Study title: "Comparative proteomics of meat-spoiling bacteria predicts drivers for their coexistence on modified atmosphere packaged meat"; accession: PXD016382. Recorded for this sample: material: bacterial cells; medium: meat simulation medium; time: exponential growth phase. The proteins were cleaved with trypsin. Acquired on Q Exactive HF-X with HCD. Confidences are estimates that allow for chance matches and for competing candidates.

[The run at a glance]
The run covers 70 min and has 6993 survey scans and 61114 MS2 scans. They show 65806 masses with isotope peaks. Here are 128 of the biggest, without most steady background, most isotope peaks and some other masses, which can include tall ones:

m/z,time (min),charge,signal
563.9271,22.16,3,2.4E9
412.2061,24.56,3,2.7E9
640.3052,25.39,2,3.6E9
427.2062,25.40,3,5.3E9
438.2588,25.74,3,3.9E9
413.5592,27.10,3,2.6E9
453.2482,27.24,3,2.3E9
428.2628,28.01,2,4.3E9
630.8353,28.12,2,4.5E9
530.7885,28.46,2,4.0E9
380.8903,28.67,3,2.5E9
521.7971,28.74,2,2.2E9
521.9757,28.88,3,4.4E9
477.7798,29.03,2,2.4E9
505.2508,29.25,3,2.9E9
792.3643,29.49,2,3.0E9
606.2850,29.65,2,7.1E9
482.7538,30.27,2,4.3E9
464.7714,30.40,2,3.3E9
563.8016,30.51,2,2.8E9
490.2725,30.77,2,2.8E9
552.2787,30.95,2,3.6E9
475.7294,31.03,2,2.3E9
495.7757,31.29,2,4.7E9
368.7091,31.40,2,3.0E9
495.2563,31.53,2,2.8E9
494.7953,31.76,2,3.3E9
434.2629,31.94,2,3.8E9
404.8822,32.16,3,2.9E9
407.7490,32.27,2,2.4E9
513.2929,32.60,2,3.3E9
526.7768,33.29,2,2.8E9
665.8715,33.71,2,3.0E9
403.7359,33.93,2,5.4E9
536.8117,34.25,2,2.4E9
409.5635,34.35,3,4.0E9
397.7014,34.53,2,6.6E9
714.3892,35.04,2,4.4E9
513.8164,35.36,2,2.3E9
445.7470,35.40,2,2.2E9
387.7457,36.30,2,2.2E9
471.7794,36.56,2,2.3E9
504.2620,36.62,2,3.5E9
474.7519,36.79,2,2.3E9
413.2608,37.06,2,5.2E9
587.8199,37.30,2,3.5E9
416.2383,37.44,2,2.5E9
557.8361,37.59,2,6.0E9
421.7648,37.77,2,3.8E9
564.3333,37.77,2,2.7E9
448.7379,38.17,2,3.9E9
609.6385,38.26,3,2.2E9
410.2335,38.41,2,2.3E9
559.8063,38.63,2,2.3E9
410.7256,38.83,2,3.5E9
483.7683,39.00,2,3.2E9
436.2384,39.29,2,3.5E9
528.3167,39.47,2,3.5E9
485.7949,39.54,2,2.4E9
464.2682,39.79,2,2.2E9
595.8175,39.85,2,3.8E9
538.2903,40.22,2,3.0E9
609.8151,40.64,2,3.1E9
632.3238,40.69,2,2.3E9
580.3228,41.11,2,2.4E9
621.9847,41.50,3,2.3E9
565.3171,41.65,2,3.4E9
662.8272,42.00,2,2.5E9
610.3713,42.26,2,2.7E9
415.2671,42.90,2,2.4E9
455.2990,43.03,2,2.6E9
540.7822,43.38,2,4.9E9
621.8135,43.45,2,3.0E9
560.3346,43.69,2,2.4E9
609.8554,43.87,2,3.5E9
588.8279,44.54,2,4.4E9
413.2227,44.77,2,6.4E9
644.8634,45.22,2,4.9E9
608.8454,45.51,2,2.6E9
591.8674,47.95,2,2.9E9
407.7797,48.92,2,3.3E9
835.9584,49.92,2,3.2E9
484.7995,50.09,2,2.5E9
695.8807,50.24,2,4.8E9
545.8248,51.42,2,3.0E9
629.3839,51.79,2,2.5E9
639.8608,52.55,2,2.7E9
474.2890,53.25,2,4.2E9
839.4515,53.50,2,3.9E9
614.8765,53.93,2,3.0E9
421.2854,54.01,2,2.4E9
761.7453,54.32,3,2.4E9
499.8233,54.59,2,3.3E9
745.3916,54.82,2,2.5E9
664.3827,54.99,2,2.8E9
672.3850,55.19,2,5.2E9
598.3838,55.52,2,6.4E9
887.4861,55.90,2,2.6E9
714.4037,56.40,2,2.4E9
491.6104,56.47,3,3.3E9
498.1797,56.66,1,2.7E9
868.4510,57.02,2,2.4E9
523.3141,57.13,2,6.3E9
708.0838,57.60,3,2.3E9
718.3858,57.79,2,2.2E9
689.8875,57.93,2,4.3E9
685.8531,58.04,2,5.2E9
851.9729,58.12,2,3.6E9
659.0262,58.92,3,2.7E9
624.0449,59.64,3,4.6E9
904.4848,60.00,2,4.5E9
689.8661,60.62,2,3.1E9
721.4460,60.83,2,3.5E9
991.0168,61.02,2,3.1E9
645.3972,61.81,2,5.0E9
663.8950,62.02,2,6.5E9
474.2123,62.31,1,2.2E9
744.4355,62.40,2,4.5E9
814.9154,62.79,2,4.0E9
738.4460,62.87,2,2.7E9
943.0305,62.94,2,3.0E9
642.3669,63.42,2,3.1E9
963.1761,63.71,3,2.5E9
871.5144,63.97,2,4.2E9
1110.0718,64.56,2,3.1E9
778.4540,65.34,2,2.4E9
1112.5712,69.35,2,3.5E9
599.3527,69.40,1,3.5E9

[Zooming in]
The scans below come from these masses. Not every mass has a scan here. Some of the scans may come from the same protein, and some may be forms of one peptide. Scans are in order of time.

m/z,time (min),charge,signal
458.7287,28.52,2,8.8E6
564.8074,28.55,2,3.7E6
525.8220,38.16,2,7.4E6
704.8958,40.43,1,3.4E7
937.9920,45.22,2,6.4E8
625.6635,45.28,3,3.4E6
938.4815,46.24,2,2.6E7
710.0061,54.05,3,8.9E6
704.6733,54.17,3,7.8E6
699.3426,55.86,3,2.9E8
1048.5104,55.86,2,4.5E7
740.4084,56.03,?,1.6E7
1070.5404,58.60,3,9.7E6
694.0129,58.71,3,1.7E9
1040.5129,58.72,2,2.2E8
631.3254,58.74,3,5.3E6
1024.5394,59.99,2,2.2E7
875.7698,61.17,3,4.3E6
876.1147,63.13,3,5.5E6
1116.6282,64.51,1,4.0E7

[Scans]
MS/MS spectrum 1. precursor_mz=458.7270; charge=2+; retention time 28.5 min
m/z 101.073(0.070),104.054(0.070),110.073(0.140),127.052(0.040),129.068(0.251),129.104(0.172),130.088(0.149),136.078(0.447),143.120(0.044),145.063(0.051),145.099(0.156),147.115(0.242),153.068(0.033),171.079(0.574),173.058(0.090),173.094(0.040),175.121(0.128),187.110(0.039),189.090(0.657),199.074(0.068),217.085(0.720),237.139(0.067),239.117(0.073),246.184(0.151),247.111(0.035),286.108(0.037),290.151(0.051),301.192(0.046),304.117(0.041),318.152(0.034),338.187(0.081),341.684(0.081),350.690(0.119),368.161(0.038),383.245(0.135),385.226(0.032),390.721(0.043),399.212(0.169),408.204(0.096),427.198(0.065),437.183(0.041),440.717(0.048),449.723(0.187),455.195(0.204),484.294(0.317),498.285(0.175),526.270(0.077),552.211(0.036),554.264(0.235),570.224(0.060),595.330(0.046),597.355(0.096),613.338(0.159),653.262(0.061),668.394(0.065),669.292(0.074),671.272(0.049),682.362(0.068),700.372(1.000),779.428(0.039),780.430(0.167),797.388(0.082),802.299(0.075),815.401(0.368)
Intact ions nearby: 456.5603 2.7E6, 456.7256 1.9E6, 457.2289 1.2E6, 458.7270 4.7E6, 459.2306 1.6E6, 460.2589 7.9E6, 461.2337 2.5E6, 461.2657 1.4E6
Sequence: TDSETHVK, probability 99%
Source protein: Aldehyde-alcohol dehydrogenase (CKN69_12380, A0A2R8A1J6)
Fragment matches:
m/z 101.073(0.070) [?],104.054(0.070) [?],110.073(0.140) [immonium H],127.052(0.040) [?],129.068(0.251) [?],129.104(0.172) [y1-H2O],130.088(0.149) [y1-NH3],136.078(0.447) [?],143.120(0.044) [?],145.063(0.051) [?],145.099(0.156) [?],147.115(0.242) [y1],153.068(0.033) [?],171.079(0.574) [?],173.058(0.090) [?],173.094(0.040) [?],175.121(0.128) [?],187.110(0.039) [?],189.090(0.657) [a2],199.074(0.068) [b2-H2O],217.085(0.720) [b2],237.139(0.067) [internal HV],239.117(0.073) [internal TH],246.184(0.151) [y2],247.111(0.035) [?],286.108(0.037) [b3-H2O],290.151(0.051) [?],301.192(0.046) [?],304.117(0.041) [b3],318.152(0.034) [?],338.187(0.081) [internal THV],341.684(0.081) [y6-H2O 2+],350.690(0.119) [y6 2+],368.161(0.038) [internal ETH],383.245(0.135) [y3],385.226(0.032) [?],390.721(0.043) [?],399.212(0.169) [?],408.204(0.096) [y7 2+],427.198(0.065) [?],437.183(0.041) [?],440.717(0.048) [?],449.723(0.187) [p-H2O 2+],455.195(0.204) [internal SETH],484.294(0.317) [y4],498.285(0.175) [?],526.270(0.077) [?],552.211(0.036) [?],554.264(0.235) [?],570.224(0.060) [?],595.330(0.046) [y5-H2O],597.355(0.096) [?],613.338(0.159) [y5],653.262(0.061) [b6-H2O],668.394(0.065) [?],669.292(0.074) [?],671.272(0.049) [b6],682.362(0.068) [y6-H2O],700.372(1.000) [y6],779.428(0.039) [?],780.430(0.167) [?],797.388(0.082) [y7-H2O],802.299(0.075) [?],815.401(0.368) [y7]

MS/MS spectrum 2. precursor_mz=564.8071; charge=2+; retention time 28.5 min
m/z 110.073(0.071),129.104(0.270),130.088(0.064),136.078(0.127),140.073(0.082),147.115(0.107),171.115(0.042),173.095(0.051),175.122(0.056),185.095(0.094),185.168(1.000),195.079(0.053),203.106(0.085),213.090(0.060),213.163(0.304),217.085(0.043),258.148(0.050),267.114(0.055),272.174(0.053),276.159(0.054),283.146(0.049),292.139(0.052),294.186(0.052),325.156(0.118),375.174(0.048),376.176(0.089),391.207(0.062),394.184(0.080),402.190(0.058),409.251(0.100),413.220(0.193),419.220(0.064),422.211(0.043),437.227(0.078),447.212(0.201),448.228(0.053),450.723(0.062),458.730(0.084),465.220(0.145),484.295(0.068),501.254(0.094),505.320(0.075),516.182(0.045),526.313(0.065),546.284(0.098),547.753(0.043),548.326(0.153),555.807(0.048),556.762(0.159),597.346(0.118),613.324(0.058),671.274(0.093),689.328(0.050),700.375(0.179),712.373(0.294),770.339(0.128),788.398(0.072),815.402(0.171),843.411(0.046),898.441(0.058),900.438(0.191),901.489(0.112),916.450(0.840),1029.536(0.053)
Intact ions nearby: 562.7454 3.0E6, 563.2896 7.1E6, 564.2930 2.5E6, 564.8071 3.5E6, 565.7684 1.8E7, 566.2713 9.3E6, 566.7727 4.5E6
Compared with scan 1, this peptide measures about 212.16 Da heavier. The two peak together, so the shorter may have broken off the longer in the ion source. The peaks in common include scan 1's y1, y4, y6 and y7.
Sequence: VITDSETHVK, probability 99%
Source protein: Aldehyde-alcohol dehydrogenase (CKN69_12380, A0A2R8A1J6)
Fragment matches:
m/z 110.073(0.071) [immonium H],129.104(0.270) [y1-H2O],130.088(0.064) [y1-NH3],136.078(0.127) [?],140.073(0.082) [?],147.115(0.107) [y1],171.115(0.042) [?],173.095(0.051) [?],175.122(0.056) [?],185.095(0.094) [?],185.168(1.000) [a2],195.079(0.053) [?],203.106(0.085) [?],213.090(0.060) [?],213.163(0.304) [b2],217.085(0.043) [?],258.148(0.050) [?],267.114(0.055) [?],272.174(0.053) [?],276.159(0.054) [?],283.146(0.049) [?],292.139(0.052) [?],294.186(0.052) [?],325.156(0.118) [?],375.174(0.048) [?],376.176(0.089) [?],391.207(0.062) [?],394.184(0.080) [?],402.190(0.058) [?],409.251(0.100) [?],413.220(0.193) [?],419.220(0.064) [?],422.211(0.043) [?],437.227(0.078) [?],447.212(0.201) [?],448.228(0.053) [?],450.723(0.062) [?],458.730(0.084) [y8 2+],465.220(0.145) [?],484.295(0.068) [y4],501.254(0.094) [?],505.320(0.075) [?],516.182(0.045) [?],526.313(0.065) [?],546.284(0.098) [?],547.753(0.043) [?],548.326(0.153) [?],555.807(0.048) [p-H2O 2+],556.762(0.159) [?],597.346(0.118) [?],613.324(0.058) [?],671.274(0.093) [?],689.328(0.050) [?],700.375(0.179) [y6],712.373(0.294) [?],770.339(0.128) [?],788.398(0.072) [?],815.402(0.171) [y7],843.411(0.046) [?],898.441(0.058) [y8-H2O],900.438(0.191) [?],901.489(0.112) [?],916.450(0.840) [y8],1029.536(0.053) [y9]

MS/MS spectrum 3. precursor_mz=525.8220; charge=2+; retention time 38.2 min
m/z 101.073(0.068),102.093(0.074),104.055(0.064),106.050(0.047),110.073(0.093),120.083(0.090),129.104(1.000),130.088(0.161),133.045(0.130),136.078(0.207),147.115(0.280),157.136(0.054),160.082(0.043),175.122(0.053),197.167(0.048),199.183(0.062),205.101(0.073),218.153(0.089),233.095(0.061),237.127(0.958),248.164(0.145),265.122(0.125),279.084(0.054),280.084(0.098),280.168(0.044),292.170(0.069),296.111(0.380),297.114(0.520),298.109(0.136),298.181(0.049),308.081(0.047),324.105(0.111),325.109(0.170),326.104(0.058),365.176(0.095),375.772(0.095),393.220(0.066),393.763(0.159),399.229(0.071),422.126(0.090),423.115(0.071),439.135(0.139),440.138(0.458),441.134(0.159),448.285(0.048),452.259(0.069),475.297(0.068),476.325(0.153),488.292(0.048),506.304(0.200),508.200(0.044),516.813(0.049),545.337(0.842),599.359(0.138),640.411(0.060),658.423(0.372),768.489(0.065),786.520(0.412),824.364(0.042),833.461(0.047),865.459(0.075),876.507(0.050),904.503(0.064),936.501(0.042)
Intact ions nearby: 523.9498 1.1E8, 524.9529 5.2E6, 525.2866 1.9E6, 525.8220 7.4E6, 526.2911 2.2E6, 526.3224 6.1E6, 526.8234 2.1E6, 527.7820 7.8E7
Sequence: TYKIPSLTK, probability 99%
Source protein: Aldehyde-alcohol dehydrogenase (CKN69_12380, A0A2R8A1J6)
Fragment matches:
m/z 101.073(0.068) [?],102.093(0.074) [?],104.055(0.064) [?],106.050(0.047) [?],110.073(0.093) [?],120.083(0.090) [?],129.104(1.000) [y1-H2O],130.088(0.161) [y1-NH3],133.045(0.130) [?],136.078(0.207) [immonium Y],147.115(0.280) [y1],157.136(0.054) [?],160.082(0.043) [?],175.122(0.053) [?],197.167(0.048) [?],199.183(0.062) [?],205.101(0.073) [?],218.153(0.089) [?],233.095(0.061) [?],237.127(0.958) [a2],248.164(0.145) [y2],265.122(0.125) [b2],279.084(0.054) [?],280.084(0.098) [?],280.168(0.044) [internal IPS-H2O],292.170(0.069) [internal YK],296.111(0.380) [?],297.114(0.520) [?],298.109(0.136) [?],298.181(0.049) [internal IPS],308.081(0.047) [?],324.105(0.111) [?],325.109(0.170) [?],326.104(0.058) [?],365.176(0.095) [?],375.772(0.095) [?],393.220(0.066) [b3],393.763(0.159) [y7 2+],399.229(0.071) [internal PSLT],422.126(0.090) [?],423.115(0.071) [?],439.135(0.139) [?],440.138(0.458) [?],441.134(0.159) [?],448.285(0.048) [y4],452.259(0.069) [?],475.297(0.068) [y8 2+],476.325(0.153) [?],488.292(0.048) [b4-H2O],506.304(0.200) [b4],508.200(0.044) [?],516.813(0.049) [p-H2O 2+],545.337(0.842) [y5],599.359(0.138) [?],640.411(0.060) [y6-H2O],658.423(0.372) [y6],768.489(0.065) [?],786.520(0.412) [y7],824.364(0.042) [?],833.461(0.047) [?],865.459(0.075) [?],876.507(0.050) [?],904.503(0.064) [?],936.501(0.042) [?]

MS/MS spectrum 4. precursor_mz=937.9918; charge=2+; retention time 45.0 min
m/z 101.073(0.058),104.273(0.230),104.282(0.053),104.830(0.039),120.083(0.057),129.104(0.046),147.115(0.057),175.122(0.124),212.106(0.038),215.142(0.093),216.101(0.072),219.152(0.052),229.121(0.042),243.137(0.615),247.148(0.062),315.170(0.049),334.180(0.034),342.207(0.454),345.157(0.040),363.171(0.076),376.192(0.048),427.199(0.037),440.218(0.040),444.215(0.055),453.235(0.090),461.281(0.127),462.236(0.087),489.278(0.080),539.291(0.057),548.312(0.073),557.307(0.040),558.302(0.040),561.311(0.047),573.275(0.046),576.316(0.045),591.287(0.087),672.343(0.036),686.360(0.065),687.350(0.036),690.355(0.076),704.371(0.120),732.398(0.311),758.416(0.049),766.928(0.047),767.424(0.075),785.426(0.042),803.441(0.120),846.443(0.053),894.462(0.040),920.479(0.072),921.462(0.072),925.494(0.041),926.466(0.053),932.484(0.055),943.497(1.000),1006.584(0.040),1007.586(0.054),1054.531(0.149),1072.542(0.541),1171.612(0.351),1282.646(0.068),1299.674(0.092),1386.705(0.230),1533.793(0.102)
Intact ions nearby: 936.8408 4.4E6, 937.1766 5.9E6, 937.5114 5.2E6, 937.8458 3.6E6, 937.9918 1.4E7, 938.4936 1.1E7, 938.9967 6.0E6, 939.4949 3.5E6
Sequence: IEVFSQVEPNPSSNTVK, probability 99%
Source protein: Aldehyde-alcohol dehydrogenase (CKN69_12380, A0A2R8A1J6)
Fragment matches:
m/z 101.073(0.058) [immonium Q],104.273(0.230) [?],104.282(0.053) [?],104.830(0.039) [?],120.083(0.057) [immonium F],129.104(0.046) [y1-H2O],147.115(0.057) [y1],175.122(0.124) [?],212.106(0.038) [internal PN],215.142(0.093) [a2],216.101(0.072) [internal SQ],219.152(0.052) [internal VF-CO],229.121(0.042) [internal EV],243.137(0.615) [b2],247.148(0.062) [internal VF],315.170(0.049) [internal SQV],334.180(0.034) [internal VFS],342.207(0.454) [b3],345.157(0.040) [?],363.171(0.076) [internal FSQ],376.192(0.048) [internal EVF],427.199(0.037) [?],440.218(0.040) [internal VEPN],444.215(0.055) [internal SQVE],453.235(0.090) [?],461.281(0.127) [y4],462.236(0.087) [?],489.278(0.080) [b4],539.291(0.057) [?],548.312(0.073) [y5],557.307(0.040) [?],558.302(0.040) [b5-H2O],561.311(0.047) [?],573.275(0.046) [?],576.316(0.045) [b5],591.287(0.087) [?],672.343(0.036) [?],686.360(0.065) [b6-H2O],687.350(0.036) [b6-NH3],690.355(0.076) [?],704.371(0.120) [b6],732.398(0.311) [y7],758.416(0.049) [?],766.928(0.047) [?],767.424(0.075) [?],785.426(0.042) [b7-H2O],803.441(0.120) [b7],846.443(0.053) [y8],894.462(0.040) [?],920.479(0.072) [?],921.462(0.072) [?],925.494(0.041) [y9-H2O],926.466(0.053) [y9-NH3],932.484(0.055) [b8],943.497(1.000) [y9],1006.584(0.040) [?],1007.586(0.054) [?],1054.531(0.149) [y10-H2O],1072.542(0.541) [y10],1171.612(0.351) [y11],1282.646(0.068) [y12-NH3],1299.674(0.092) [y12],1386.705(0.230) [y13],1533.793(0.102) [?]

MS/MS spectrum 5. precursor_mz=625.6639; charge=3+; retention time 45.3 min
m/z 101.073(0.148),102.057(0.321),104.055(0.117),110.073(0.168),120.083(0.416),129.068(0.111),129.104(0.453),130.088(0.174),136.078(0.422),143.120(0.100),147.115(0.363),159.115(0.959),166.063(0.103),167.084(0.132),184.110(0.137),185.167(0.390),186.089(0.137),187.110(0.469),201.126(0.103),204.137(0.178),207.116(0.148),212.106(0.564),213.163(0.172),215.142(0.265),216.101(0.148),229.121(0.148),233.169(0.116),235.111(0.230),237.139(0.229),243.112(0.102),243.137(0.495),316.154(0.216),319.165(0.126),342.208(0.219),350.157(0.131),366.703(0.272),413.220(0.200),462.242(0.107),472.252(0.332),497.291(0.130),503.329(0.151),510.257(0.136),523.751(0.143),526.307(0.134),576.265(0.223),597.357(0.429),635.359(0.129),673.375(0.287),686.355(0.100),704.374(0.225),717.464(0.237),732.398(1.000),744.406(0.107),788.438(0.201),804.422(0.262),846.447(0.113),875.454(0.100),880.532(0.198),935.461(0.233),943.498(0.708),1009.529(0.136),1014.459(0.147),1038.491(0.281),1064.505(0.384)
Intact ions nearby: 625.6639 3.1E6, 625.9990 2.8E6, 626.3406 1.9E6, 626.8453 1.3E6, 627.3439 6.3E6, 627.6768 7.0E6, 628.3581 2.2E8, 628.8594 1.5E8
The same neutral mass as scan 4, at another charge and at about the same time. Shared peaks include scan 4's b2, b3, b6, y1, y7, y8 and y9.
Sequence: IEVFSQVEPNPSSNTVK, probability 90%
Source protein: Aldehyde-alcohol dehydrogenase (CKN69_12380, A0A2R8A1J6)
Fragment matches:
m/z 101.073(0.148) [immonium Q],102.057(0.321) [immonium E],104.055(0.117) [?],110.073(0.168) [?],120.083(0.416) [immonium F],129.068(0.111) [?],129.104(0.453) [y1-H2O],130.088(0.174) [y1-NH3],136.078(0.422) [?],143.120(0.100) [?],147.115(0.363) [y1],159.115(0.959) [?],166.063(0.103) [?],167.084(0.132) [?],184.110(0.137) [?],185.167(0.390) [?],186.089(0.137) [?],187.110(0.469) [?],201.126(0.103) [?],204.137(0.178) [?],207.116(0.148) [?],212.106(0.564) [?],213.163(0.172) [?],215.142(0.265) [a2],216.101(0.148) [?],229.121(0.148) [?],233.169(0.116) [?],235.111(0.230) [?],237.139(0.229) [?],243.112(0.102) [?],243.137(0.495) [b2],316.154(0.216) [?],319.165(0.126) [?],342.208(0.219) [b3],350.157(0.131) [?],366.703(0.272) [y7 2+],413.220(0.200) [?],462.242(0.107) [internal VFSQ],472.252(0.332) [y9 2+],497.291(0.130) [?],503.329(0.151) [?],510.257(0.136) [?],523.751(0.143) [?],526.307(0.134) [?],576.265(0.223) [?],597.357(0.429) [?],635.359(0.129) [?],673.375(0.287) [?],686.355(0.100) [b6-H2O],704.374(0.225) [b6],717.464(0.237) [?],732.398(1.000) [y7],744.406(0.107) [?],788.438(0.201) [?],804.422(0.262) [?],846.447(0.113) [y8],875.454(0.100) [?],880.532(0.198) [?],935.461(0.233) [?],943.498(0.708) [y9],1009.529(0.136) [?],1014.459(0.147) [?],1038.491(0.281) [?],1064.505(0.384) [?]

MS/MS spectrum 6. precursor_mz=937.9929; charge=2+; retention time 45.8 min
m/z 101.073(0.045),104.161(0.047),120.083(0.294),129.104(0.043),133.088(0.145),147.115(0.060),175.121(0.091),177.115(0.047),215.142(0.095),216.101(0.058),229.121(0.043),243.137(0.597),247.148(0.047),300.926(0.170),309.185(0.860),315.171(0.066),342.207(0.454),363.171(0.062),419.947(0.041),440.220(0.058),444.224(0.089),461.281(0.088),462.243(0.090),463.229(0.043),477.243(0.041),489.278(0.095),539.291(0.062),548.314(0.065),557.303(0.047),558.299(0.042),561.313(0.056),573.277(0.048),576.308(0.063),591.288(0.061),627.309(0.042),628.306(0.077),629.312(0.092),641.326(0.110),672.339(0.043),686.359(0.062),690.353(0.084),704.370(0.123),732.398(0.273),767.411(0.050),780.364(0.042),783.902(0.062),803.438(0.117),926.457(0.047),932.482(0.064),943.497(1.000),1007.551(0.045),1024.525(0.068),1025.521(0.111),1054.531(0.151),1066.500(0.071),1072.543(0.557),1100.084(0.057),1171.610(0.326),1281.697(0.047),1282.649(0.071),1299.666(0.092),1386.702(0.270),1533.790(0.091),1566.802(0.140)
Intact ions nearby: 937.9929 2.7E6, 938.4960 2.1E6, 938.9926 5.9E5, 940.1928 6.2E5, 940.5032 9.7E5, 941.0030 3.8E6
The same neutral mass as scan 5, in a different charge state. Shared peaks include that scan's b2, b3, b6, y1, y7 and y9.
Sequence: IEVFSQVEPNPSSNTVK, probability 99%
Source protein: Aldehyde-alcohol dehydrogenase (CKN69_12380, A0A2R8A1J6)
Fragment matches:
m/z 101.073(0.045) [immonium Q],104.161(0.047) [?],120.083(0.294) [immonium F],129.104(0.043) [y1-H2O],133.088(0.145) [?],147.115(0.060) [y1],175.121(0.091) [?],177.115(0.047) [?],215.142(0.095) [a2],216.101(0.058) [internal SQ],229.121(0.043) [internal EV],243.137(0.597) [b2],247.148(0.047) [internal VF],300.926(0.170) [?],309.185(0.860) [?],315.171(0.066) [internal SQV],342.207(0.454) [b3],363.171(0.062) [internal FSQ],419.947(0.041) [?],440.220(0.058) [internal VEPN],444.224(0.089) [?],461.281(0.088) [y4],462.243(0.090) [internal VFSQ],463.229(0.043) [?],477.243(0.041) [?],489.278(0.095) [b4],539.291(0.062) [?],548.314(0.065) [y5],557.303(0.047) [?],558.299(0.042) [b5-H2O],561.313(0.056) [?],573.277(0.048) [?],576.308(0.063) [b5],591.288(0.061) [?],627.309(0.042) [?],628.306(0.077) [?],629.312(0.092) [?],641.326(0.110) [?],672.339(0.043) [?],686.359(0.062) [b6-H2O],690.353(0.084) [?],704.370(0.123) [b6],732.398(0.273) [y7],767.411(0.050) [?],780.364(0.042) [?],783.902(0.062) [?],803.438(0.117) [b7],926.457(0.047) [?],932.482(0.064) [b8],943.497(1.000) [y9],1007.551(0.045) [?],1024.525(0.068) [?],1025.521(0.111) [?],1054.531(0.151) [y10-H2O],1066.500(0.071) [?],1072.543(0.557) [y10],1100.084(0.057) [?],1171.610(0.326) [y11],1281.697(0.047) [?],1282.649(0.071) [y12-NH3],1299.666(0.092) [y12],1386.702(0.270) [y13],1533.790(0.091) [?],1566.802(0.140) [?]

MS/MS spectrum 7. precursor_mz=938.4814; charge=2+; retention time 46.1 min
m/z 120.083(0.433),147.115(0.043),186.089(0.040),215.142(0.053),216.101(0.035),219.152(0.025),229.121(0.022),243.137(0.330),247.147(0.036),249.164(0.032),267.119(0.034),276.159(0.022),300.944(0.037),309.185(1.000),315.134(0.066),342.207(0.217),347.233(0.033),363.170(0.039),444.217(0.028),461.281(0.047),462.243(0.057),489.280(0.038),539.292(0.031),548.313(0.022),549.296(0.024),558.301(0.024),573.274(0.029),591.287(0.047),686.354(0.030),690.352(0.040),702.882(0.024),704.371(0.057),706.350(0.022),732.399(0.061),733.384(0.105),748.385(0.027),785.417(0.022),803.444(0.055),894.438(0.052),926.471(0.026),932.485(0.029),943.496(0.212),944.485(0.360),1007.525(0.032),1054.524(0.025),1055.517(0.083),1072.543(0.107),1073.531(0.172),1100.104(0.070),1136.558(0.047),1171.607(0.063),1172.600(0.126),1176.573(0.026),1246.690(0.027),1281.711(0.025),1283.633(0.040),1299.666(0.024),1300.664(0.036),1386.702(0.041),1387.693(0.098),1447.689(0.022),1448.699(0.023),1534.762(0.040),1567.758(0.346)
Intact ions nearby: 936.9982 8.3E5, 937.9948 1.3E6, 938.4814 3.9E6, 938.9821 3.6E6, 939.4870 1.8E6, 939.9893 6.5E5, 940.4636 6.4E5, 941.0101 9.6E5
Against scan 6, this peptide measures about 0.98 Da heavier. Shared peaks include that scan's b4, b6, b7, b8, y1, y4, y5 and y7. Shifted by that mass: that scan's y9 to 944.485, y10 to 1073.531, y11 to 1172.600, y12 to 1300.664, y13 to 1387.693.
Sequence: IEVFSQVEPN[Deamidated]PSSNTVK, probability 80% or IEVFSQVEPNPSSN[Deamidated]TVK, probability 10%
These differ only in where the modification sits.
Source protein: Aldehyde-alcohol dehydrogenase (CKN69_12380, A0A2R8A1J6)
Fragment matches (top candidate):
m/z 120.083(0.433) [immonium F],147.115(0.043) [y1],186.089(0.040) [?],215.142(0.053) [a2],216.101(0.035) [internal SQ],219.152(0.025) [internal VF-CO],229.121(0.022) [internal EV],243.137(0.330) [b2],247.147(0.036) [internal VF],249.164(0.032) [?],267.119(0.034) [?],276.159(0.022) [?],300.944(0.037) [?],309.185(1.000) [?],315.134(0.066) [?],342.207(0.217) [b3],347.233(0.033) [y3],363.170(0.039) [internal FSQ],444.217(0.028) [internal SQVE],461.281(0.047) [y4],462.243(0.057) [internal VFSQ],489.280(0.038) [b4],539.292(0.031) [?],548.313(0.022) [y5],549.296(0.024) [?],558.301(0.024) [b5-H2O],573.274(0.029) [?],591.287(0.047) [?],686.354(0.030) [b6-H2O],690.352(0.040) [?],702.882(0.024) [?],704.371(0.057) [b6],706.350(0.022) [?],732.399(0.061) [y7],733.384(0.105) [?],748.385(0.027) [?],785.417(0.022) [?],803.444(0.055) [b7],894.438(0.052) [?],926.471(0.026) [y9-H2O],932.485(0.029) [b8],943.496(0.212) [?],944.485(0.360) [y9],1007.525(0.032) [?],1054.524(0.025) [?],1055.517(0.083) [y10-H2O],1072.543(0.107) [?],1073.531(0.172) [y10],1100.104(0.070) [?],1136.558(0.047) [?],1171.607(0.063) [?],1172.600(0.126) [y11],1176.573(0.026) [?],1246.690(0.027) [?],1281.711(0.025) [?],1283.633(0.040) [y12-NH3],1299.666(0.024) [?],1300.664(0.036) [y12],1386.702(0.041) [?],1387.693(0.098) [y13],1447.689(0.022) [?],1448.699(0.023) [?],1534.762(0.040) [y14],1567.758(0.346) [?]

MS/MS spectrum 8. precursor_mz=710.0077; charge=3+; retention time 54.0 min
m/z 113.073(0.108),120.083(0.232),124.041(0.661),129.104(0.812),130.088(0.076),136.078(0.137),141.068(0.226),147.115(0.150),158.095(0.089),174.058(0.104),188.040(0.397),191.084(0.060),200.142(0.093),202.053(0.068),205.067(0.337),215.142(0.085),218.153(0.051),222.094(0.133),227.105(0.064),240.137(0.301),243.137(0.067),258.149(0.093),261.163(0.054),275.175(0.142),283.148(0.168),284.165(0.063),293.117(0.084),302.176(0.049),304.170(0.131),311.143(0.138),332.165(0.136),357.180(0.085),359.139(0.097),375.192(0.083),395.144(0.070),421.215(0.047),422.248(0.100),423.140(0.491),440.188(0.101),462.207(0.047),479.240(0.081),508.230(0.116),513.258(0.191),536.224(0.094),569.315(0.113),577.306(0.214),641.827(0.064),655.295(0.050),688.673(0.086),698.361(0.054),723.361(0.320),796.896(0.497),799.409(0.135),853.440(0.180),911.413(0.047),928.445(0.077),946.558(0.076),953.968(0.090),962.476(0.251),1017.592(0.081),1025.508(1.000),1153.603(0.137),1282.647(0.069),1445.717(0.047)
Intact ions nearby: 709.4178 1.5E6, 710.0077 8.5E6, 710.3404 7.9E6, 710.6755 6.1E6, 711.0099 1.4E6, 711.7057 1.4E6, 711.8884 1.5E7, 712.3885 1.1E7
Sequence: GM[Oxidation]W[Dioxidation]LFYEKPETEFFGAK, probability 90%
Source protein: Aldehyde-alcohol dehydrogenase (CKN69_12380, A0A2R8A1J6)
Fragment matches:
m/z 113.073(0.108) [?],120.083(0.232) [immonium F],124.041(0.661) [?],129.104(0.812) [y1-H2O],130.088(0.076) [y1-NH3],136.078(0.137) [immonium Y],141.068(0.226) [b2-CH4SO],147.115(0.150) [y1],158.095(0.089) [?],174.058(0.104) [?],188.040(0.397) [?],191.084(0.060) [?],200.142(0.093) [y2-H2O],202.053(0.068) [?],205.067(0.337) [b2],215.142(0.085) [?],218.153(0.051) [y2],222.094(0.133) [?],227.105(0.064) [internal PE],240.137(0.301) [?],243.137(0.067) [?],258.149(0.093) [y3-NH3],261.163(0.054) [internal LF],275.175(0.142) [y3],283.148(0.168) [internal FY-CO],284.165(0.063) [?],293.117(0.084) [internal YE],302.176(0.049) [?],304.170(0.131) [internal W[Dioxidation]L-CO],311.143(0.138) [internal FY],332.165(0.136) [internal W[Dioxidation]L],357.180(0.085) [?],359.139(0.097) [b3-CH4SO],375.192(0.083) [?],395.144(0.070) [a3],421.215(0.047) [internal YEK],422.248(0.100) [y4],423.140(0.491) [b3],440.188(0.101) [internal FYE],462.207(0.047) [?],479.240(0.081) [internal W[Dioxidation]LF],508.230(0.116) [a4],513.258(0.191) [y9 2+],536.224(0.094) [b4],569.315(0.113) [y5],577.306(0.214) [y10 2+],641.827(0.064) [y11 2+],655.295(0.050) [?],688.673(0.086) [p-CH4SO 3+],698.361(0.054) [y6],723.361(0.320) [y12 2+],796.896(0.497) [y13 2+],799.409(0.135) [y7],853.440(0.180) [y14 2+],911.413(0.047) [b7-CH4SO],928.445(0.077) [y8],946.558(0.076) [?],953.968(0.090) [y15-NH3 2+],962.476(0.251) [y15 2+],1017.592(0.081) [?],1025.508(1.000) [y9],1153.603(0.137) [y10],1282.647(0.069) [y11],1445.717(0.047) [y12]

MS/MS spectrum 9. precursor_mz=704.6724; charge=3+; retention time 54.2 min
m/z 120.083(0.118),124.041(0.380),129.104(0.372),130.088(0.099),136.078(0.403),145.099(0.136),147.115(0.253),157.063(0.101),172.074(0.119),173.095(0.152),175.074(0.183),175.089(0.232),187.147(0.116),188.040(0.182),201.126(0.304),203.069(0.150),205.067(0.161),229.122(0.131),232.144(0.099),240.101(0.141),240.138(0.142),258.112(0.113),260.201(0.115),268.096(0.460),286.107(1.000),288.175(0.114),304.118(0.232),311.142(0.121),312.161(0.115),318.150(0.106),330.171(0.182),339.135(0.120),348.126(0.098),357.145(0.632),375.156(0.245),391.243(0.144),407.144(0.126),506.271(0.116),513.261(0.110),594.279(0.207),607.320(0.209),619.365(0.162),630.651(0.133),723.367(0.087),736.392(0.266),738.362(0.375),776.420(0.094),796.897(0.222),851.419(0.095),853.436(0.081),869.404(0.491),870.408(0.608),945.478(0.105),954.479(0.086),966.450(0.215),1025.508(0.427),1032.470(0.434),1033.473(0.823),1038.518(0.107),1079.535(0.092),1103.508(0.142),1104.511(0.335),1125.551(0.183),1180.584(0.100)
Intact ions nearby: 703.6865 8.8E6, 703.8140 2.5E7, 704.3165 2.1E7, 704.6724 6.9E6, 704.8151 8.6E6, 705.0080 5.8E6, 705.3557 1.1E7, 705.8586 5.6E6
Sequence: GM[Oxidation]W[Oxidation]LFYEKPETEFFGAK, probability 40%
Source protein: Aldehyde-alcohol dehydrogenase (CKN69_12380, A0A2R8A1J6), if the peptide is right
Fragment matches:
m/z 120.083(0.118) [immonium F],124.041(0.380) [?],129.104(0.372) [y1-H2O],130.088(0.099) [y1-NH3],136.078(0.403) [immonium Y],145.099(0.136) [?],147.115(0.253) [y1],157.063(0.101) [?],172.074(0.119) [?],173.095(0.152) [?],175.074(0.183) [?],175.089(0.232) [?],187.147(0.116) [?],188.040(0.182) [?],201.126(0.304) [y2-NH3],203.069(0.150) [?],205.067(0.161) [b2],229.122(0.131) [?],232.144(0.099) [?],240.101(0.141) [?],240.138(0.142) [?],258.112(0.113) [?],260.201(0.115) [?],268.096(0.460) [?],286.107(1.000) [?],288.175(0.114) [?],304.118(0.232) [?],311.142(0.121) [?],312.161(0.115) [?],318.150(0.106) [?],330.171(0.182) [?],339.135(0.120) [?],348.126(0.098) [?],357.145(0.632) [?],375.156(0.245) [?],391.243(0.144) [?],407.144(0.126) [b3],506.271(0.116) [?],513.261(0.110) [y9 2+],594.279(0.207) [?],607.320(0.209) [?],619.365(0.162) [?],630.651(0.133) [?],723.367(0.087) [y12 2+],736.392(0.266) [?],738.362(0.375) [?],776.420(0.094) [?],796.897(0.222) [y13 2+],851.419(0.095) [?],853.436(0.081) [y14 2+],869.404(0.491) [?],870.408(0.608) [?],945.478(0.105) [y15-H2O 2+],954.479(0.086) [y15 2+],966.450(0.215) [?],1025.508(0.427) [y9],1032.470(0.434) [?],1033.473(0.823) [?],1038.518(0.107) [?],1079.535(0.092) [?],1103.508(0.142) [?],1104.511(0.335) [?],1125.551(0.183) [?],1180.584(0.100) [?]

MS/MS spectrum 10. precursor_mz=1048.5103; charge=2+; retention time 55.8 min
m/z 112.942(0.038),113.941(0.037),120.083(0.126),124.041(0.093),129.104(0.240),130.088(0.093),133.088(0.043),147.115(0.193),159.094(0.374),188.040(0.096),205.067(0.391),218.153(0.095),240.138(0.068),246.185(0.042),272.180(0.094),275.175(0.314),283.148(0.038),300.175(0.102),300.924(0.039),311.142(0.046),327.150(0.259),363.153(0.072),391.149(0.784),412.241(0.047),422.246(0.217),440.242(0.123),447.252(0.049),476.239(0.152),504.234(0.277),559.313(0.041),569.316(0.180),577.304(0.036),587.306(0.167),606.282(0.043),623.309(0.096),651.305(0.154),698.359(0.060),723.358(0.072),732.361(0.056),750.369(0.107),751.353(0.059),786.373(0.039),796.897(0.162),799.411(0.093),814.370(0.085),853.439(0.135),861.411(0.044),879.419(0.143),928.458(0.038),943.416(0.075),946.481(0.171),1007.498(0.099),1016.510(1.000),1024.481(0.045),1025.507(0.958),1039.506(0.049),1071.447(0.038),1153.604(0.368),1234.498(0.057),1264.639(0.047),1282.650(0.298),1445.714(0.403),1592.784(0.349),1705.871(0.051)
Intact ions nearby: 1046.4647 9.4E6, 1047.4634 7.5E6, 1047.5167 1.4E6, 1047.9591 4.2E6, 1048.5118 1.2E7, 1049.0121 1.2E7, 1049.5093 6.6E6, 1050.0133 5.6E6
Relative to scan 8, this peptide measures about 32.00 Da lighter. Recurring here: scan 8's y9, y10, y10 2+, y11, y12, y12 2+, y13 2+ and y14 2+. Moved by the same mass, divided by the ion's charge: scan 8's b3 to 391.149, b4 to 504.234, y15 2+ to 946.481.
Sequence: GM[Oxidation]WLFYEKPETEFFGAK, probability 99%
Source protein: Aldehyde-alcohol dehydrogenase (CKN69_12380, A0A2R8A1J6)
Fragment matches:
m/z 112.942(0.038) [?],113.941(0.037) [?],120.083(0.126) [immonium F],124.041(0.093) [?],129.104(0.240) [y1-H2O],130.088(0.093) [y1-NH3],133.088(0.043) [?],147.115(0.193) [y1],159.094(0.374) [immonium W],188.040(0.096) [?],205.067(0.391) [b2],218.153(0.095) [y2],240.138(0.068) [?],246.185(0.042) [?],272.180(0.094) [internal WL-CO],275.175(0.314) [y3],283.148(0.038) [internal FY-CO],300.175(0.102) [internal WL],300.924(0.039) [?],311.142(0.046) [internal FY],327.150(0.259) [b3-CH4SO],363.153(0.072) [a3],391.149(0.784) [b3],412.241(0.047) [?],422.246(0.217) [y4],440.242(0.123) [?],447.252(0.049) [?],476.239(0.152) [a4],504.234(0.277) [b4],559.313(0.041) [?],569.316(0.180) [y5],577.304(0.036) [y10 2+],587.306(0.167) [b5-CH4SO],606.282(0.043) [?],623.309(0.096) [a5],651.305(0.154) [b5],698.359(0.060) [y6],723.358(0.072) [y12 2+],732.361(0.056) [?],750.369(0.107) [b6-CH4SO],751.353(0.059) [?],786.373(0.039) [a6],796.897(0.162) [y13 2+],799.411(0.093) [y7],814.370(0.085) [b6],853.439(0.135) [y14 2+],861.411(0.044) [?],879.419(0.143) [b7-CH4SO],928.458(0.038) [y8],943.416(0.075) [b7],946.481(0.171) [y15 2+],1007.498(0.099) [y9-H2O],1016.510(1.000) [p-CH4SO 2+],1024.481(0.045) [?],1025.507(0.958) [y9],1039.506(0.049) [p-H2O 2+],1071.447(0.038) [?],1153.604(0.368) [y10],1234.498(0.057) [?],1264.639(0.047) [y11-H2O],1282.650(0.298) [y11],1445.714(0.403) [y12],1592.784(0.349) [y13],1705.871(0.051) [y14]

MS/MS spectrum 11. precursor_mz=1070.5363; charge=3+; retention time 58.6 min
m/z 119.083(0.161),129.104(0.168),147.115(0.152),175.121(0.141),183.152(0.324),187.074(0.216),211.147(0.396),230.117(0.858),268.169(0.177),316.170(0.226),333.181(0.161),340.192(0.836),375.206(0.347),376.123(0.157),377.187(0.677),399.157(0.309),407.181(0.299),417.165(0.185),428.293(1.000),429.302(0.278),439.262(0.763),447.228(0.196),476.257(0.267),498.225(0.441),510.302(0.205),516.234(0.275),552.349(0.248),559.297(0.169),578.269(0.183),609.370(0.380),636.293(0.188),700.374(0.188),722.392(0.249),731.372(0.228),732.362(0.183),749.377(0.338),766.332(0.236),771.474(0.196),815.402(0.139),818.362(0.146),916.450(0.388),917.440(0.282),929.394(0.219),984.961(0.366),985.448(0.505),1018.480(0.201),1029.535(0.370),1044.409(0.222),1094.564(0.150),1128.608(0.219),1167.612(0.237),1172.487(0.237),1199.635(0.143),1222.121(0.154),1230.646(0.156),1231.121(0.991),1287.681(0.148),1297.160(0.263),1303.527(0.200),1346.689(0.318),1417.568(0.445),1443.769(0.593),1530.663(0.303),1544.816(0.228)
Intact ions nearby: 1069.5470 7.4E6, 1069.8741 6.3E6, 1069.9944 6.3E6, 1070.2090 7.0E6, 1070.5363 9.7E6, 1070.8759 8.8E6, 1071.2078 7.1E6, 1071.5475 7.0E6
Relative to scan 2, the neutral mass is about 2080.99 Da heavier. Shared peaks include that scan's y1, y6, y7, y8 and y9.
Sequence: TQFVC[Carbamidomethyl]IPTTSGTGSEVTPFAVITDSETHVK, probability 90%
Source protein: Aldehyde-alcohol dehydrogenase (CKN69_12380, A0A2R8A1J6)
Fragment matches:
m/z 119.083(0.161) [?],129.104(0.168) [y1-H2O],147.115(0.152) [y1],175.121(0.141) [?],183.152(0.324) [?],187.074(0.216) [?],211.147(0.396) [?],230.117(0.858) [b2],268.169(0.177) [?],316.170(0.226) [internal PFA],333.181(0.161) [?],340.192(0.836) [?],375.206(0.347) [internal QFV],376.123(0.157) [?],377.187(0.677) [b3],399.157(0.309) [?],407.181(0.299) [internal FVC[Carbamidomethyl]],417.165(0.185) [?],428.293(1.000) [?],429.302(0.278) [?],439.262(0.763) [?],447.228(0.196) [?],476.257(0.267) [b4],498.225(0.441) [?],510.302(0.205) [?],516.234(0.275) [?],552.349(0.248) [?],559.297(0.169) [?],578.269(0.183) [?],609.370(0.380) [?],636.293(0.188) [b5],700.374(0.188) [y6],722.392(0.249) [y13 2+],731.372(0.228) [b6-H2O],732.362(0.183) [?],749.377(0.338) [b6],766.332(0.236) [?],771.474(0.196) [?],815.402(0.139) [y7],818.362(0.146) [?],916.450(0.388) [y8],917.440(0.282) [?],929.394(0.219) [?],984.961(0.366) [?],985.448(0.505) [?],1018.480(0.201) [?],1029.535(0.370) [y9],1044.409(0.222) [?],1094.564(0.150) [?],1128.608(0.219) [y10],1167.612(0.237) [?],1172.487(0.237) [?],1199.635(0.143) [y11],1222.121(0.154) [y24-H2O 2+],1230.646(0.156) [?],1231.121(0.991) [y24 2+],1287.681(0.148) [y25 2+],1297.160(0.263) [?],1303.527(0.200) [?],1346.689(0.318) [?],1417.568(0.445) [?],1443.769(0.593) [y13],1530.663(0.303) [?],1544.816(0.228) [y14]
Probable second peptide in the scan: GIPLEVINMQDYGMMNGEK (2+), giving b3 268.169, y3 333.181, y4 447.228, b5 510.302, y5 578.269, b6 609.370, y7 766.332, y8 929.394, y10 1172.487, y11 1303.527, y12 1417.568, y13 1530.663

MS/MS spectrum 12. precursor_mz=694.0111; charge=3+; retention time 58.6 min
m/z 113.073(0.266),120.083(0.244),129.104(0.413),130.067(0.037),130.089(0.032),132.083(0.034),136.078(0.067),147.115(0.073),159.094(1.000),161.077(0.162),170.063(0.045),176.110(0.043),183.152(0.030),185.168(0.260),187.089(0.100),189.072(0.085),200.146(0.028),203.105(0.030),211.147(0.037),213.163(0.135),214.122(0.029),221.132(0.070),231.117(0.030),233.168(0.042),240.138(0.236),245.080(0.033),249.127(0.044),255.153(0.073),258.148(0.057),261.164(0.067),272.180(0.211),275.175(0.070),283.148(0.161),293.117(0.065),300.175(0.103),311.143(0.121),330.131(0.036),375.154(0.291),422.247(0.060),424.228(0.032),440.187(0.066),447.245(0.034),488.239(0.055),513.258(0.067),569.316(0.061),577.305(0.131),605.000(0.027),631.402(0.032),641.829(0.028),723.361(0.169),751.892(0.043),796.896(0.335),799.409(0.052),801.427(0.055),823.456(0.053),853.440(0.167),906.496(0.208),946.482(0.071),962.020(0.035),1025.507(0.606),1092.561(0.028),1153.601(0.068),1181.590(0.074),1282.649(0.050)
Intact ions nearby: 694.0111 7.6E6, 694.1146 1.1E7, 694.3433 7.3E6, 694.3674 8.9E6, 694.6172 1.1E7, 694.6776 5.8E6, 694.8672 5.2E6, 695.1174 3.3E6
Against scan 10, this peptide measures about 15.99 Da lighter. The peaks in common include scan 10's y9, y10, y10 2+, y11, y12 2+, y13 2+, y14 2+ and y15 2+. Moved by the same mass: that scan's b2 to 189.072, b3 to 375.154, b4 to 488.239.
Sequence: GMWLFYEKPETEFFGAK, probability 99%
Source protein: Aldehyde-alcohol dehydrogenase (CKN69_12380, A0A2R8A1J6)
Fragment matches:
m/z 113.073(0.266) [?],120.083(0.244) [immonium F],129.104(0.413) [y1-H2O],130.067(0.037) [?],130.089(0.032) [y1-NH3],132.083(0.034) [?],136.078(0.067) [immonium Y],147.115(0.073) [y1],159.094(1.000) [immonium W],161.077(0.162) [a2],170.063(0.045) [?],176.110(0.043) [?],183.152(0.030) [?],185.168(0.260) [?],187.089(0.100) [?],189.072(0.085) [b2],200.146(0.028) [?],203.105(0.030) [?],211.147(0.037) [?],213.163(0.135) [?],214.122(0.029) [?],221.132(0.070) [?],231.117(0.030) [?],233.168(0.042) [internal LF-CO],240.138(0.236) [?],245.080(0.033) [?],249.127(0.044) [?],255.153(0.073) [?],258.148(0.057) [y3-NH3],261.164(0.067) [internal LF],272.180(0.211) [internal WL-CO],275.175(0.070) [y3],283.148(0.161) [internal FY-CO],293.117(0.065) [internal YE],300.175(0.103) [internal WL],311.143(0.121) [internal FY],330.131(0.036) [?],375.154(0.291) [b3],422.247(0.060) [y4],424.228(0.032) [internal LFY],440.187(0.066) [internal FYE],447.245(0.034) [internal WLF],488.239(0.055) [b4],513.258(0.067) [y9 2+],569.316(0.061) [y5],577.305(0.131) [y10 2+],605.000(0.027) [?],631.402(0.032) [?],641.829(0.028) [y11 2+],723.361(0.169) [y12 2+],751.892(0.043) [?],796.896(0.335) [y13 2+],799.409(0.052) [y7],801.427(0.055) [?],823.456(0.053) [?],853.440(0.167) [y14 2+],906.496(0.208) [?],946.482(0.071) [y15 2+],962.020(0.035) [?],1025.507(0.606) [y9],1092.561(0.028) [?],1153.601(0.068) [y10],1181.590(0.074) [?],1282.649(0.050) [y11]

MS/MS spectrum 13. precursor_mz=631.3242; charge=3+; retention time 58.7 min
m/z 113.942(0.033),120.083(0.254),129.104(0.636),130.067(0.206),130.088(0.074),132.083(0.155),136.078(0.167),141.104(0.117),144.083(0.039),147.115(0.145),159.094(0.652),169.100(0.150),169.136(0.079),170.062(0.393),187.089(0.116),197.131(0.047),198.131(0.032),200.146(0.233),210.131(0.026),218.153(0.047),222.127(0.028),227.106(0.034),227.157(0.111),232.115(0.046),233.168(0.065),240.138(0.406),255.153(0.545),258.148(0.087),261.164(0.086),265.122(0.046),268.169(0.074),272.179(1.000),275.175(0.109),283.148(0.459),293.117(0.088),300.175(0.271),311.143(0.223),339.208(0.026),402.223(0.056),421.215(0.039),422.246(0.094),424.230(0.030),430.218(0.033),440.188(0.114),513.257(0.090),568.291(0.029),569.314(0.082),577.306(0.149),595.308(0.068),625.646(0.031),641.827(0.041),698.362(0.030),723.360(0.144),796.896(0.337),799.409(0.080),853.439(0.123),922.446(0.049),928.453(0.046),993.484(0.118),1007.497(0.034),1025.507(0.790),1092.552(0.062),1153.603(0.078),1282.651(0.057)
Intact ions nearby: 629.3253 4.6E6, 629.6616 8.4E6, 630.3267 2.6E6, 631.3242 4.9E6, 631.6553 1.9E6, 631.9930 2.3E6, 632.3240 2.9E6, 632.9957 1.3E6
Against scan 12, this peptide measures about 188.06 Da lighter. The two peak together, so the shorter may have broken off the longer in the ion source. Recurring here: scan 12's y9 2+, y10, y10 2+, y11, y11 2+, y12 2+, y13 2+ and y14 2+. Moved by the same mass: scan 12's b4 to 300.175 (b2 here).
Sequence: WLFYEKPETEFFGAK, probability 99%
Source protein: Aldehyde-alcohol dehydrogenase (CKN69_12380, A0A2R8A1J6)
Fragment matches:
m/z 113.942(0.033) [?],120.083(0.254) [immonium F],129.104(0.636) [y1-H2O],130.067(0.206) [?],130.088(0.074) [y1-NH3],132.083(0.155) [?],136.078(0.167) [immonium Y],141.104(0.117) [?],144.083(0.039) [?],147.115(0.145) [y1],159.094(0.652) [immonium W],169.100(0.150) [?],169.136(0.079) [?],170.062(0.393) [?],187.089(0.116) [?],197.131(0.047) [?],198.131(0.032) [?],200.146(0.233) [?],210.131(0.026) [?],218.153(0.047) [y2],222.127(0.028) [?],227.106(0.034) [internal PE],227.157(0.111) [?],232.115(0.046) [?],233.168(0.065) [internal LF-CO],240.138(0.406) [?],255.153(0.545) [?],258.148(0.087) [y3-NH3],261.164(0.086) [internal LF],265.122(0.046) [internal YE-CO],268.169(0.074) [?],272.179(1.000) [a2],275.175(0.109) [y3],283.148(0.459) [internal FY-CO],293.117(0.088) [internal YE],300.175(0.271) [b2],311.143(0.223) [internal FY],339.208(0.026) [?],402.223(0.056) [?],421.215(0.039) [internal YEK],422.246(0.094) [y4],424.230(0.030) [internal LFY],430.218(0.033) [?],440.188(0.114) [internal FYE],513.257(0.090) [y9 2+],568.291(0.029) [?],569.314(0.082) [y5],577.306(0.149) [y10 2+],595.308(0.068) [?],625.646(0.031) [p-NH3 3+],641.827(0.041) [y11 2+],698.362(0.030) [y6],723.360(0.144) [y12 2+],796.896(0.337) [y13 2+],799.409(0.080) [y7],853.439(0.123) [y14 2+],922.446(0.049) [?],928.453(0.046) [y8],993.484(0.118) [?],1007.497(0.034) [y9-H2O],1025.507(0.790) [y9],1092.552(0.062) [?],1153.603(0.078) [y10],1282.651(0.057) [y11]

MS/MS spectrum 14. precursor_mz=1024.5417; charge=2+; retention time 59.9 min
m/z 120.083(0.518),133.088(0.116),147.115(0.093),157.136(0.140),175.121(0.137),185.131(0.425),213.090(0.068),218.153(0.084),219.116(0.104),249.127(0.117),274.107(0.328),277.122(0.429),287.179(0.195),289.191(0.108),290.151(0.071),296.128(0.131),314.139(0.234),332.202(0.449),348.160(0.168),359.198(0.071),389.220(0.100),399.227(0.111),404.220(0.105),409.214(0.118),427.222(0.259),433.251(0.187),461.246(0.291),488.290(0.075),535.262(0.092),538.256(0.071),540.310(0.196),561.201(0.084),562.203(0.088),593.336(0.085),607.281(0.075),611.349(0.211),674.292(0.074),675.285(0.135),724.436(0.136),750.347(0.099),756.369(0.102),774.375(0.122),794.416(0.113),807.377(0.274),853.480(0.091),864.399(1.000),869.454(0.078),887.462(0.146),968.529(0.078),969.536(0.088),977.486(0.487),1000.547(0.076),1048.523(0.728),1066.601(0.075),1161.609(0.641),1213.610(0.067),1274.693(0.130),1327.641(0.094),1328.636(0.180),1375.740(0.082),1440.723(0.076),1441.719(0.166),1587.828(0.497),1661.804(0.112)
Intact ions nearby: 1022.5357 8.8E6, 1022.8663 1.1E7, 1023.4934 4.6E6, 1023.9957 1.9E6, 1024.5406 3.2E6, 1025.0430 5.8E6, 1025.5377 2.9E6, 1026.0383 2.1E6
Sequence: IAFEPDTIIALGGGSAMDAAK, probability 99%
Source protein: Aldehyde-alcohol dehydrogenase (CKN69_12380, A0A2R8A1J6)
Fragment matches:
m/z 120.083(0.518) [immonium F],133.088(0.116) [?],147.115(0.093) [y1],157.136(0.140) [a2],175.121(0.137) [?],185.131(0.425) [b2],213.090(0.068) [internal PD],218.153(0.084) [y2],219.116(0.104) [internal AF],249.127(0.117) [internal FE-CO],274.107(0.328) [?],277.122(0.429) [internal FE],287.179(0.195) [?],289.191(0.108) [y3],290.151(0.071) [?],296.128(0.131) [internal PDT-H2O],314.139(0.234) [internal PDT],332.202(0.449) [b3],348.160(0.168) [internal AFE],359.198(0.071) [?],389.220(0.100) [?],399.227(0.111) [?],404.220(0.105) [y4],409.214(0.118) [?],427.222(0.259) [internal PDTI],433.251(0.187) [a4],461.246(0.291) [b4],488.290(0.075) [?],535.262(0.092) [y5],538.256(0.071) [?],540.310(0.196) [internal PDTII],561.201(0.084) [?],562.203(0.088) [?],593.336(0.085) [?],607.281(0.075) [?],611.349(0.211) [internal PDTIIA],674.292(0.074) [?],675.285(0.135) [?],724.436(0.136) [?],750.347(0.099) [?],756.369(0.102) [b7-H2O],774.375(0.122) [b7],794.416(0.113) [y17 2+],807.377(0.274) [y9],853.480(0.091) [?],864.399(1.000) [y10],869.454(0.078) [b8-H2O],887.462(0.146) [b8],968.529(0.078) [?],969.536(0.088) [?],977.486(0.487) [y11],1000.547(0.076) [b9],1048.523(0.728) [y12],1066.601(0.075) [?],1161.609(0.641) [y13],1213.610(0.067) [?],1274.693(0.130) [y14],1327.641(0.094) [?],1328.636(0.180) [?],1375.740(0.082) [y15],1440.723(0.076) [?],1441.719(0.166) [?],1587.828(0.497) [y17],1661.804(0.112) [?]

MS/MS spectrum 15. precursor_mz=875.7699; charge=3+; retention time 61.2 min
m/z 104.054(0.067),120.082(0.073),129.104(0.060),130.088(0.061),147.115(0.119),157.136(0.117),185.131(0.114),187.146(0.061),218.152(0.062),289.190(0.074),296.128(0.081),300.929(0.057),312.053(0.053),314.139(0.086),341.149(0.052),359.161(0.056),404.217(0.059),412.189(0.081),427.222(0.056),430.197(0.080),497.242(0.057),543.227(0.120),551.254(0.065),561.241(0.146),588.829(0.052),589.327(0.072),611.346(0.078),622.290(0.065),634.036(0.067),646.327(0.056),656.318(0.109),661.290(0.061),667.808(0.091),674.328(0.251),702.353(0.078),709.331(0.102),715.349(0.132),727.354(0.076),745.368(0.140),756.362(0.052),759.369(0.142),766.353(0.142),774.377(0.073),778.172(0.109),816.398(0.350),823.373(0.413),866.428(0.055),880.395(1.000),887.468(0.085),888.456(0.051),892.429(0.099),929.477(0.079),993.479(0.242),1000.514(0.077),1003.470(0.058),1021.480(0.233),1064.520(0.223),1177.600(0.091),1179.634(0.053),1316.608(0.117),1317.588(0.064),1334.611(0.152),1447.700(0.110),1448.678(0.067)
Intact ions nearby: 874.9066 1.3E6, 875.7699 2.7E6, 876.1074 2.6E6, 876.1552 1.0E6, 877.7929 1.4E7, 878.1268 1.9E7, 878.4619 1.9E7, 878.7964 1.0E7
Sequence: AGTEAMIAFEPDTIIALGGGSAM[Oxidation]DAAK picked at isotope +1, probability 99%
Source protein: Aldehyde-alcohol dehydrogenase (CKN69_12380, A0A2R8A1J6)
Fragment matches:
m/z 104.054(0.067) [immonium M],120.082(0.073) [immonium F],129.104(0.060) [y1-H2O],130.088(0.061) [y1-NH3],147.115(0.119) [y1],157.136(0.117) [internal IA-CO],185.131(0.114) [internal IA],187.146(0.061) [?],218.152(0.062) [y2],289.190(0.074) [y3],296.128(0.081) [internal PDT-H2O],300.929(0.057) [?],312.053(0.053) [?],314.139(0.086) [internal PDT],341.149(0.052) [b4-H2O],359.161(0.056) [b4],404.217(0.059) [y4],412.189(0.081) [y9 2+],427.222(0.056) [internal PDTI],430.197(0.080) [b5],497.242(0.057) [y11 2+],543.227(0.120) [b6-H2O],551.254(0.065) [y5],561.241(0.146) [b6],588.829(0.052) [?],589.327(0.072) [?],611.346(0.078) [internal PDTIIA],622.290(0.065) [y6],634.036(0.067) [?],646.327(0.056) [a7],656.318(0.109) [b7-H2O],661.290(0.061) [?],667.808(0.091) [?],674.328(0.251) [b7],702.353(0.078) [y8-CH4SO],709.331(0.102) [y7],715.349(0.132) [?],727.354(0.076) [b8-H2O],745.368(0.140) [b8],756.362(0.052) [?],759.369(0.142) [y9-CH4SO],766.353(0.142) [y8],774.377(0.073) [?],778.172(0.109) [?],816.398(0.350) [y10-CH4SO],823.373(0.413) [y9],866.428(0.055) [?],880.395(1.000) [y10],887.468(0.085) [?],888.456(0.051) [?],892.429(0.099) [b9],929.477(0.079) [y11-CH4SO],993.479(0.242) [y11],1000.514(0.077) [y12-CH4SO],1003.470(0.058) [b10-H2O],1021.480(0.233) [b10],1064.520(0.223) [y12],1177.600(0.091) [y13],1179.634(0.053) [?],1316.608(0.117) [b13-H2O],1317.588(0.064) [?],1334.611(0.152) [b13],1447.700(0.110) [b14],1448.678(0.067) [?]

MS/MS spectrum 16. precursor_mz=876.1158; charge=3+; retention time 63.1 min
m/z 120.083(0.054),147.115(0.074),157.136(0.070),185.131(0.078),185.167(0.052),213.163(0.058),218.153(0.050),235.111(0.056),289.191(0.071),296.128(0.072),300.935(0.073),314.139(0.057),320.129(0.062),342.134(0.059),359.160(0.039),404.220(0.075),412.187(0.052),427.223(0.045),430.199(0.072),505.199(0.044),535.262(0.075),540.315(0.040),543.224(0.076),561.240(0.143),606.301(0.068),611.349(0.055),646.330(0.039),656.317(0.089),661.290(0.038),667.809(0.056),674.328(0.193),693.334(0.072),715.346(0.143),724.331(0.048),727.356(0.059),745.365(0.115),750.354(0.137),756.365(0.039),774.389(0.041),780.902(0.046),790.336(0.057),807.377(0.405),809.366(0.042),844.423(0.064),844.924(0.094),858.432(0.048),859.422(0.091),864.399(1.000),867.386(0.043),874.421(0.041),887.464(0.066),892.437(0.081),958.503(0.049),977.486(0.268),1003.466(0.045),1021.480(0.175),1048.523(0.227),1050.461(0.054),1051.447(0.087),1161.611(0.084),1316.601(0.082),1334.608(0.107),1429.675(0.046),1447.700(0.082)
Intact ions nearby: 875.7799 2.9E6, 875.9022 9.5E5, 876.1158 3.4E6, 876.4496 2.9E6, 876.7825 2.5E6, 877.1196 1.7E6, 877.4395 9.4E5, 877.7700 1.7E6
Sequence: AGTEAMIAFEP[Oxidation]DTIIALGGGSAMDAAK picked at isotope +2, probability 90%
Source protein: Aldehyde-alcohol dehydrogenase (CKN69_12380, A0A2R8A1J6)
Fragment matches:
m/z 120.083(0.054) [immonium F],147.115(0.074) [y1],157.136(0.070) [internal IA-CO],185.131(0.078) [internal IA],185.167(0.052) [?],213.163(0.058) [?],218.153(0.050) [y2],235.111(0.056) [?],289.191(0.071) [y3],296.128(0.072) [?],300.935(0.073) [?],314.139(0.057) [?],320.129(0.062) [?],342.134(0.059) [?],359.160(0.039) [b4],404.220(0.075) [y4],412.187(0.052) [b5-H2O],427.223(0.045) [?],430.199(0.072) [b5],505.199(0.044) [internal FEP[Oxidation]D],535.262(0.075) [y5],540.315(0.040) [?],543.224(0.076) [?],561.240(0.143) [b6],606.301(0.068) [y6],611.349(0.055) [?],646.330(0.039) [a7],656.317(0.089) [b7-H2O],661.290(0.038) [?],667.809(0.056) [?],674.328(0.193) [b7],693.334(0.072) [y7],715.346(0.143) [?],724.331(0.048) [?],727.356(0.059) [b8-H2O],745.365(0.115) [b8],750.354(0.137) [y8],756.365(0.039) [?],774.389(0.041) [?],780.902(0.046) [?],790.336(0.057) [?],807.377(0.405) [y9],809.366(0.042) [?],844.423(0.064) [?],844.924(0.094) [?],858.432(0.048) [?],859.422(0.091) [?],864.399(1.000) [y10],867.386(0.043) [?],874.421(0.041) [b9-H2O],887.464(0.066) [?],892.437(0.081) [b9],958.503(0.049) [?],977.486(0.268) [y11],1003.466(0.045) [b10-H2O],1021.480(0.175) [b10],1048.523(0.227) [y12],1050.461(0.054) [?],1051.447(0.087) [?],1161.611(0.084) [y13],1316.601(0.082) [?],1334.608(0.107) [?],1429.675(0.046) [?],1447.700(0.082) [?]

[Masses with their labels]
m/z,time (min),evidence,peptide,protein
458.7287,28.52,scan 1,TDSETHVK,Aldehyde-alcohol dehydrogenase (A0A2R8A1J6)
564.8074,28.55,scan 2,VITDSETHVK,Aldehyde-alcohol dehydrogenase (A0A2R8A1J6)
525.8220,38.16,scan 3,TYKIPSLTK,Aldehyde-alcohol dehydrogenase (A0A2R8A1J6)
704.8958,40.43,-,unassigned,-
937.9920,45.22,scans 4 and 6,IEVFSQVEPNPSSNTVK,Aldehyde-alcohol dehydrogenase (A0A2R8A1J6)
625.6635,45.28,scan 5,IEVFSQVEPNPSSNTVK,Aldehyde-alcohol dehydrogenase (A0A2R8A1J6)
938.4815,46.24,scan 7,IEVFSQVEPN[Deamidated]PSSNTVK (site uncertain),Aldehyde-alcohol dehydrogenase (A0A2R8A1J6)
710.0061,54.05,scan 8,GM[Oxidation]W[Dioxidation]LFYEKPETEFFGAK,Aldehyde-alcohol dehydrogenase (A0A2R8A1J6)
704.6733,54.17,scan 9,GM[Oxidation]W[Oxidation]LFYEKPETEFFGAK (only a guess),"Aldehyde-alcohol dehydrogenase (A0A2R8A1J6), if the peptide is right"
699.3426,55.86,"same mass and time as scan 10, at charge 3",GM[Oxidation]WLFYEKPETEFFGAK,Aldehyde-alcohol dehydrogenase (A0A2R8A1J6)
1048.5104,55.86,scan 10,GM[Oxidation]WLFYEKPETEFFGAK,Aldehyde-alcohol dehydrogenase (A0A2R8A1J6)
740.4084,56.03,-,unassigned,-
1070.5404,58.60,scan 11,TQFVC[Carbamidomethyl]IPTTSGTGSEVTPFAVITDSETHVK,Aldehyde-alcohol dehydrogenase (A0A2R8A1J6)
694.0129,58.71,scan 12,GMWLFYEKPETEFFGAK,Aldehyde-alcohol dehydrogenase (A0A2R8A1J6)
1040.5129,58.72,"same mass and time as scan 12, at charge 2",GMWLFYEKPETEFFGAK,Aldehyde-alcohol dehydrogenase (A0A2R8A1J6)
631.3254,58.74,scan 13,WLFYEKPETEFFGAK,Aldehyde-alcohol dehydrogenase (A0A2R8A1J6)
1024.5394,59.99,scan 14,IAFEPDTIIALGGGSAMDAAK,Aldehyde-alcohol dehydrogenase (A0A2R8A1J6)
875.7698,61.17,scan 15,AGTEAMIAFEPDTIIALGGGSAM[Oxidation]DAAK picked at isotope +1,Aldehyde-alcohol dehydrogenase (A0A2R8A1J6)
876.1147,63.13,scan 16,AGTEAMIAFEP[Oxidation]DTIIALGGGSAMDAAK picked at isotope +2,Aldehyde-alcohol dehydrogenase (A0A2R8A1J6)
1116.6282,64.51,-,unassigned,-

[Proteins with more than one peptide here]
- Scans 1, 2, 3, 4, 5, 6, 7, 8, 10, 11, 12, 13, 14, 15 and 16: 9 peptides of Aldehyde-alcohol dehydrogenase (CKN69_12380, A0A2R8A1J6). These scans cover residues 518-578 and 588-626 of its 867 residues. Scan 9 may belong here too.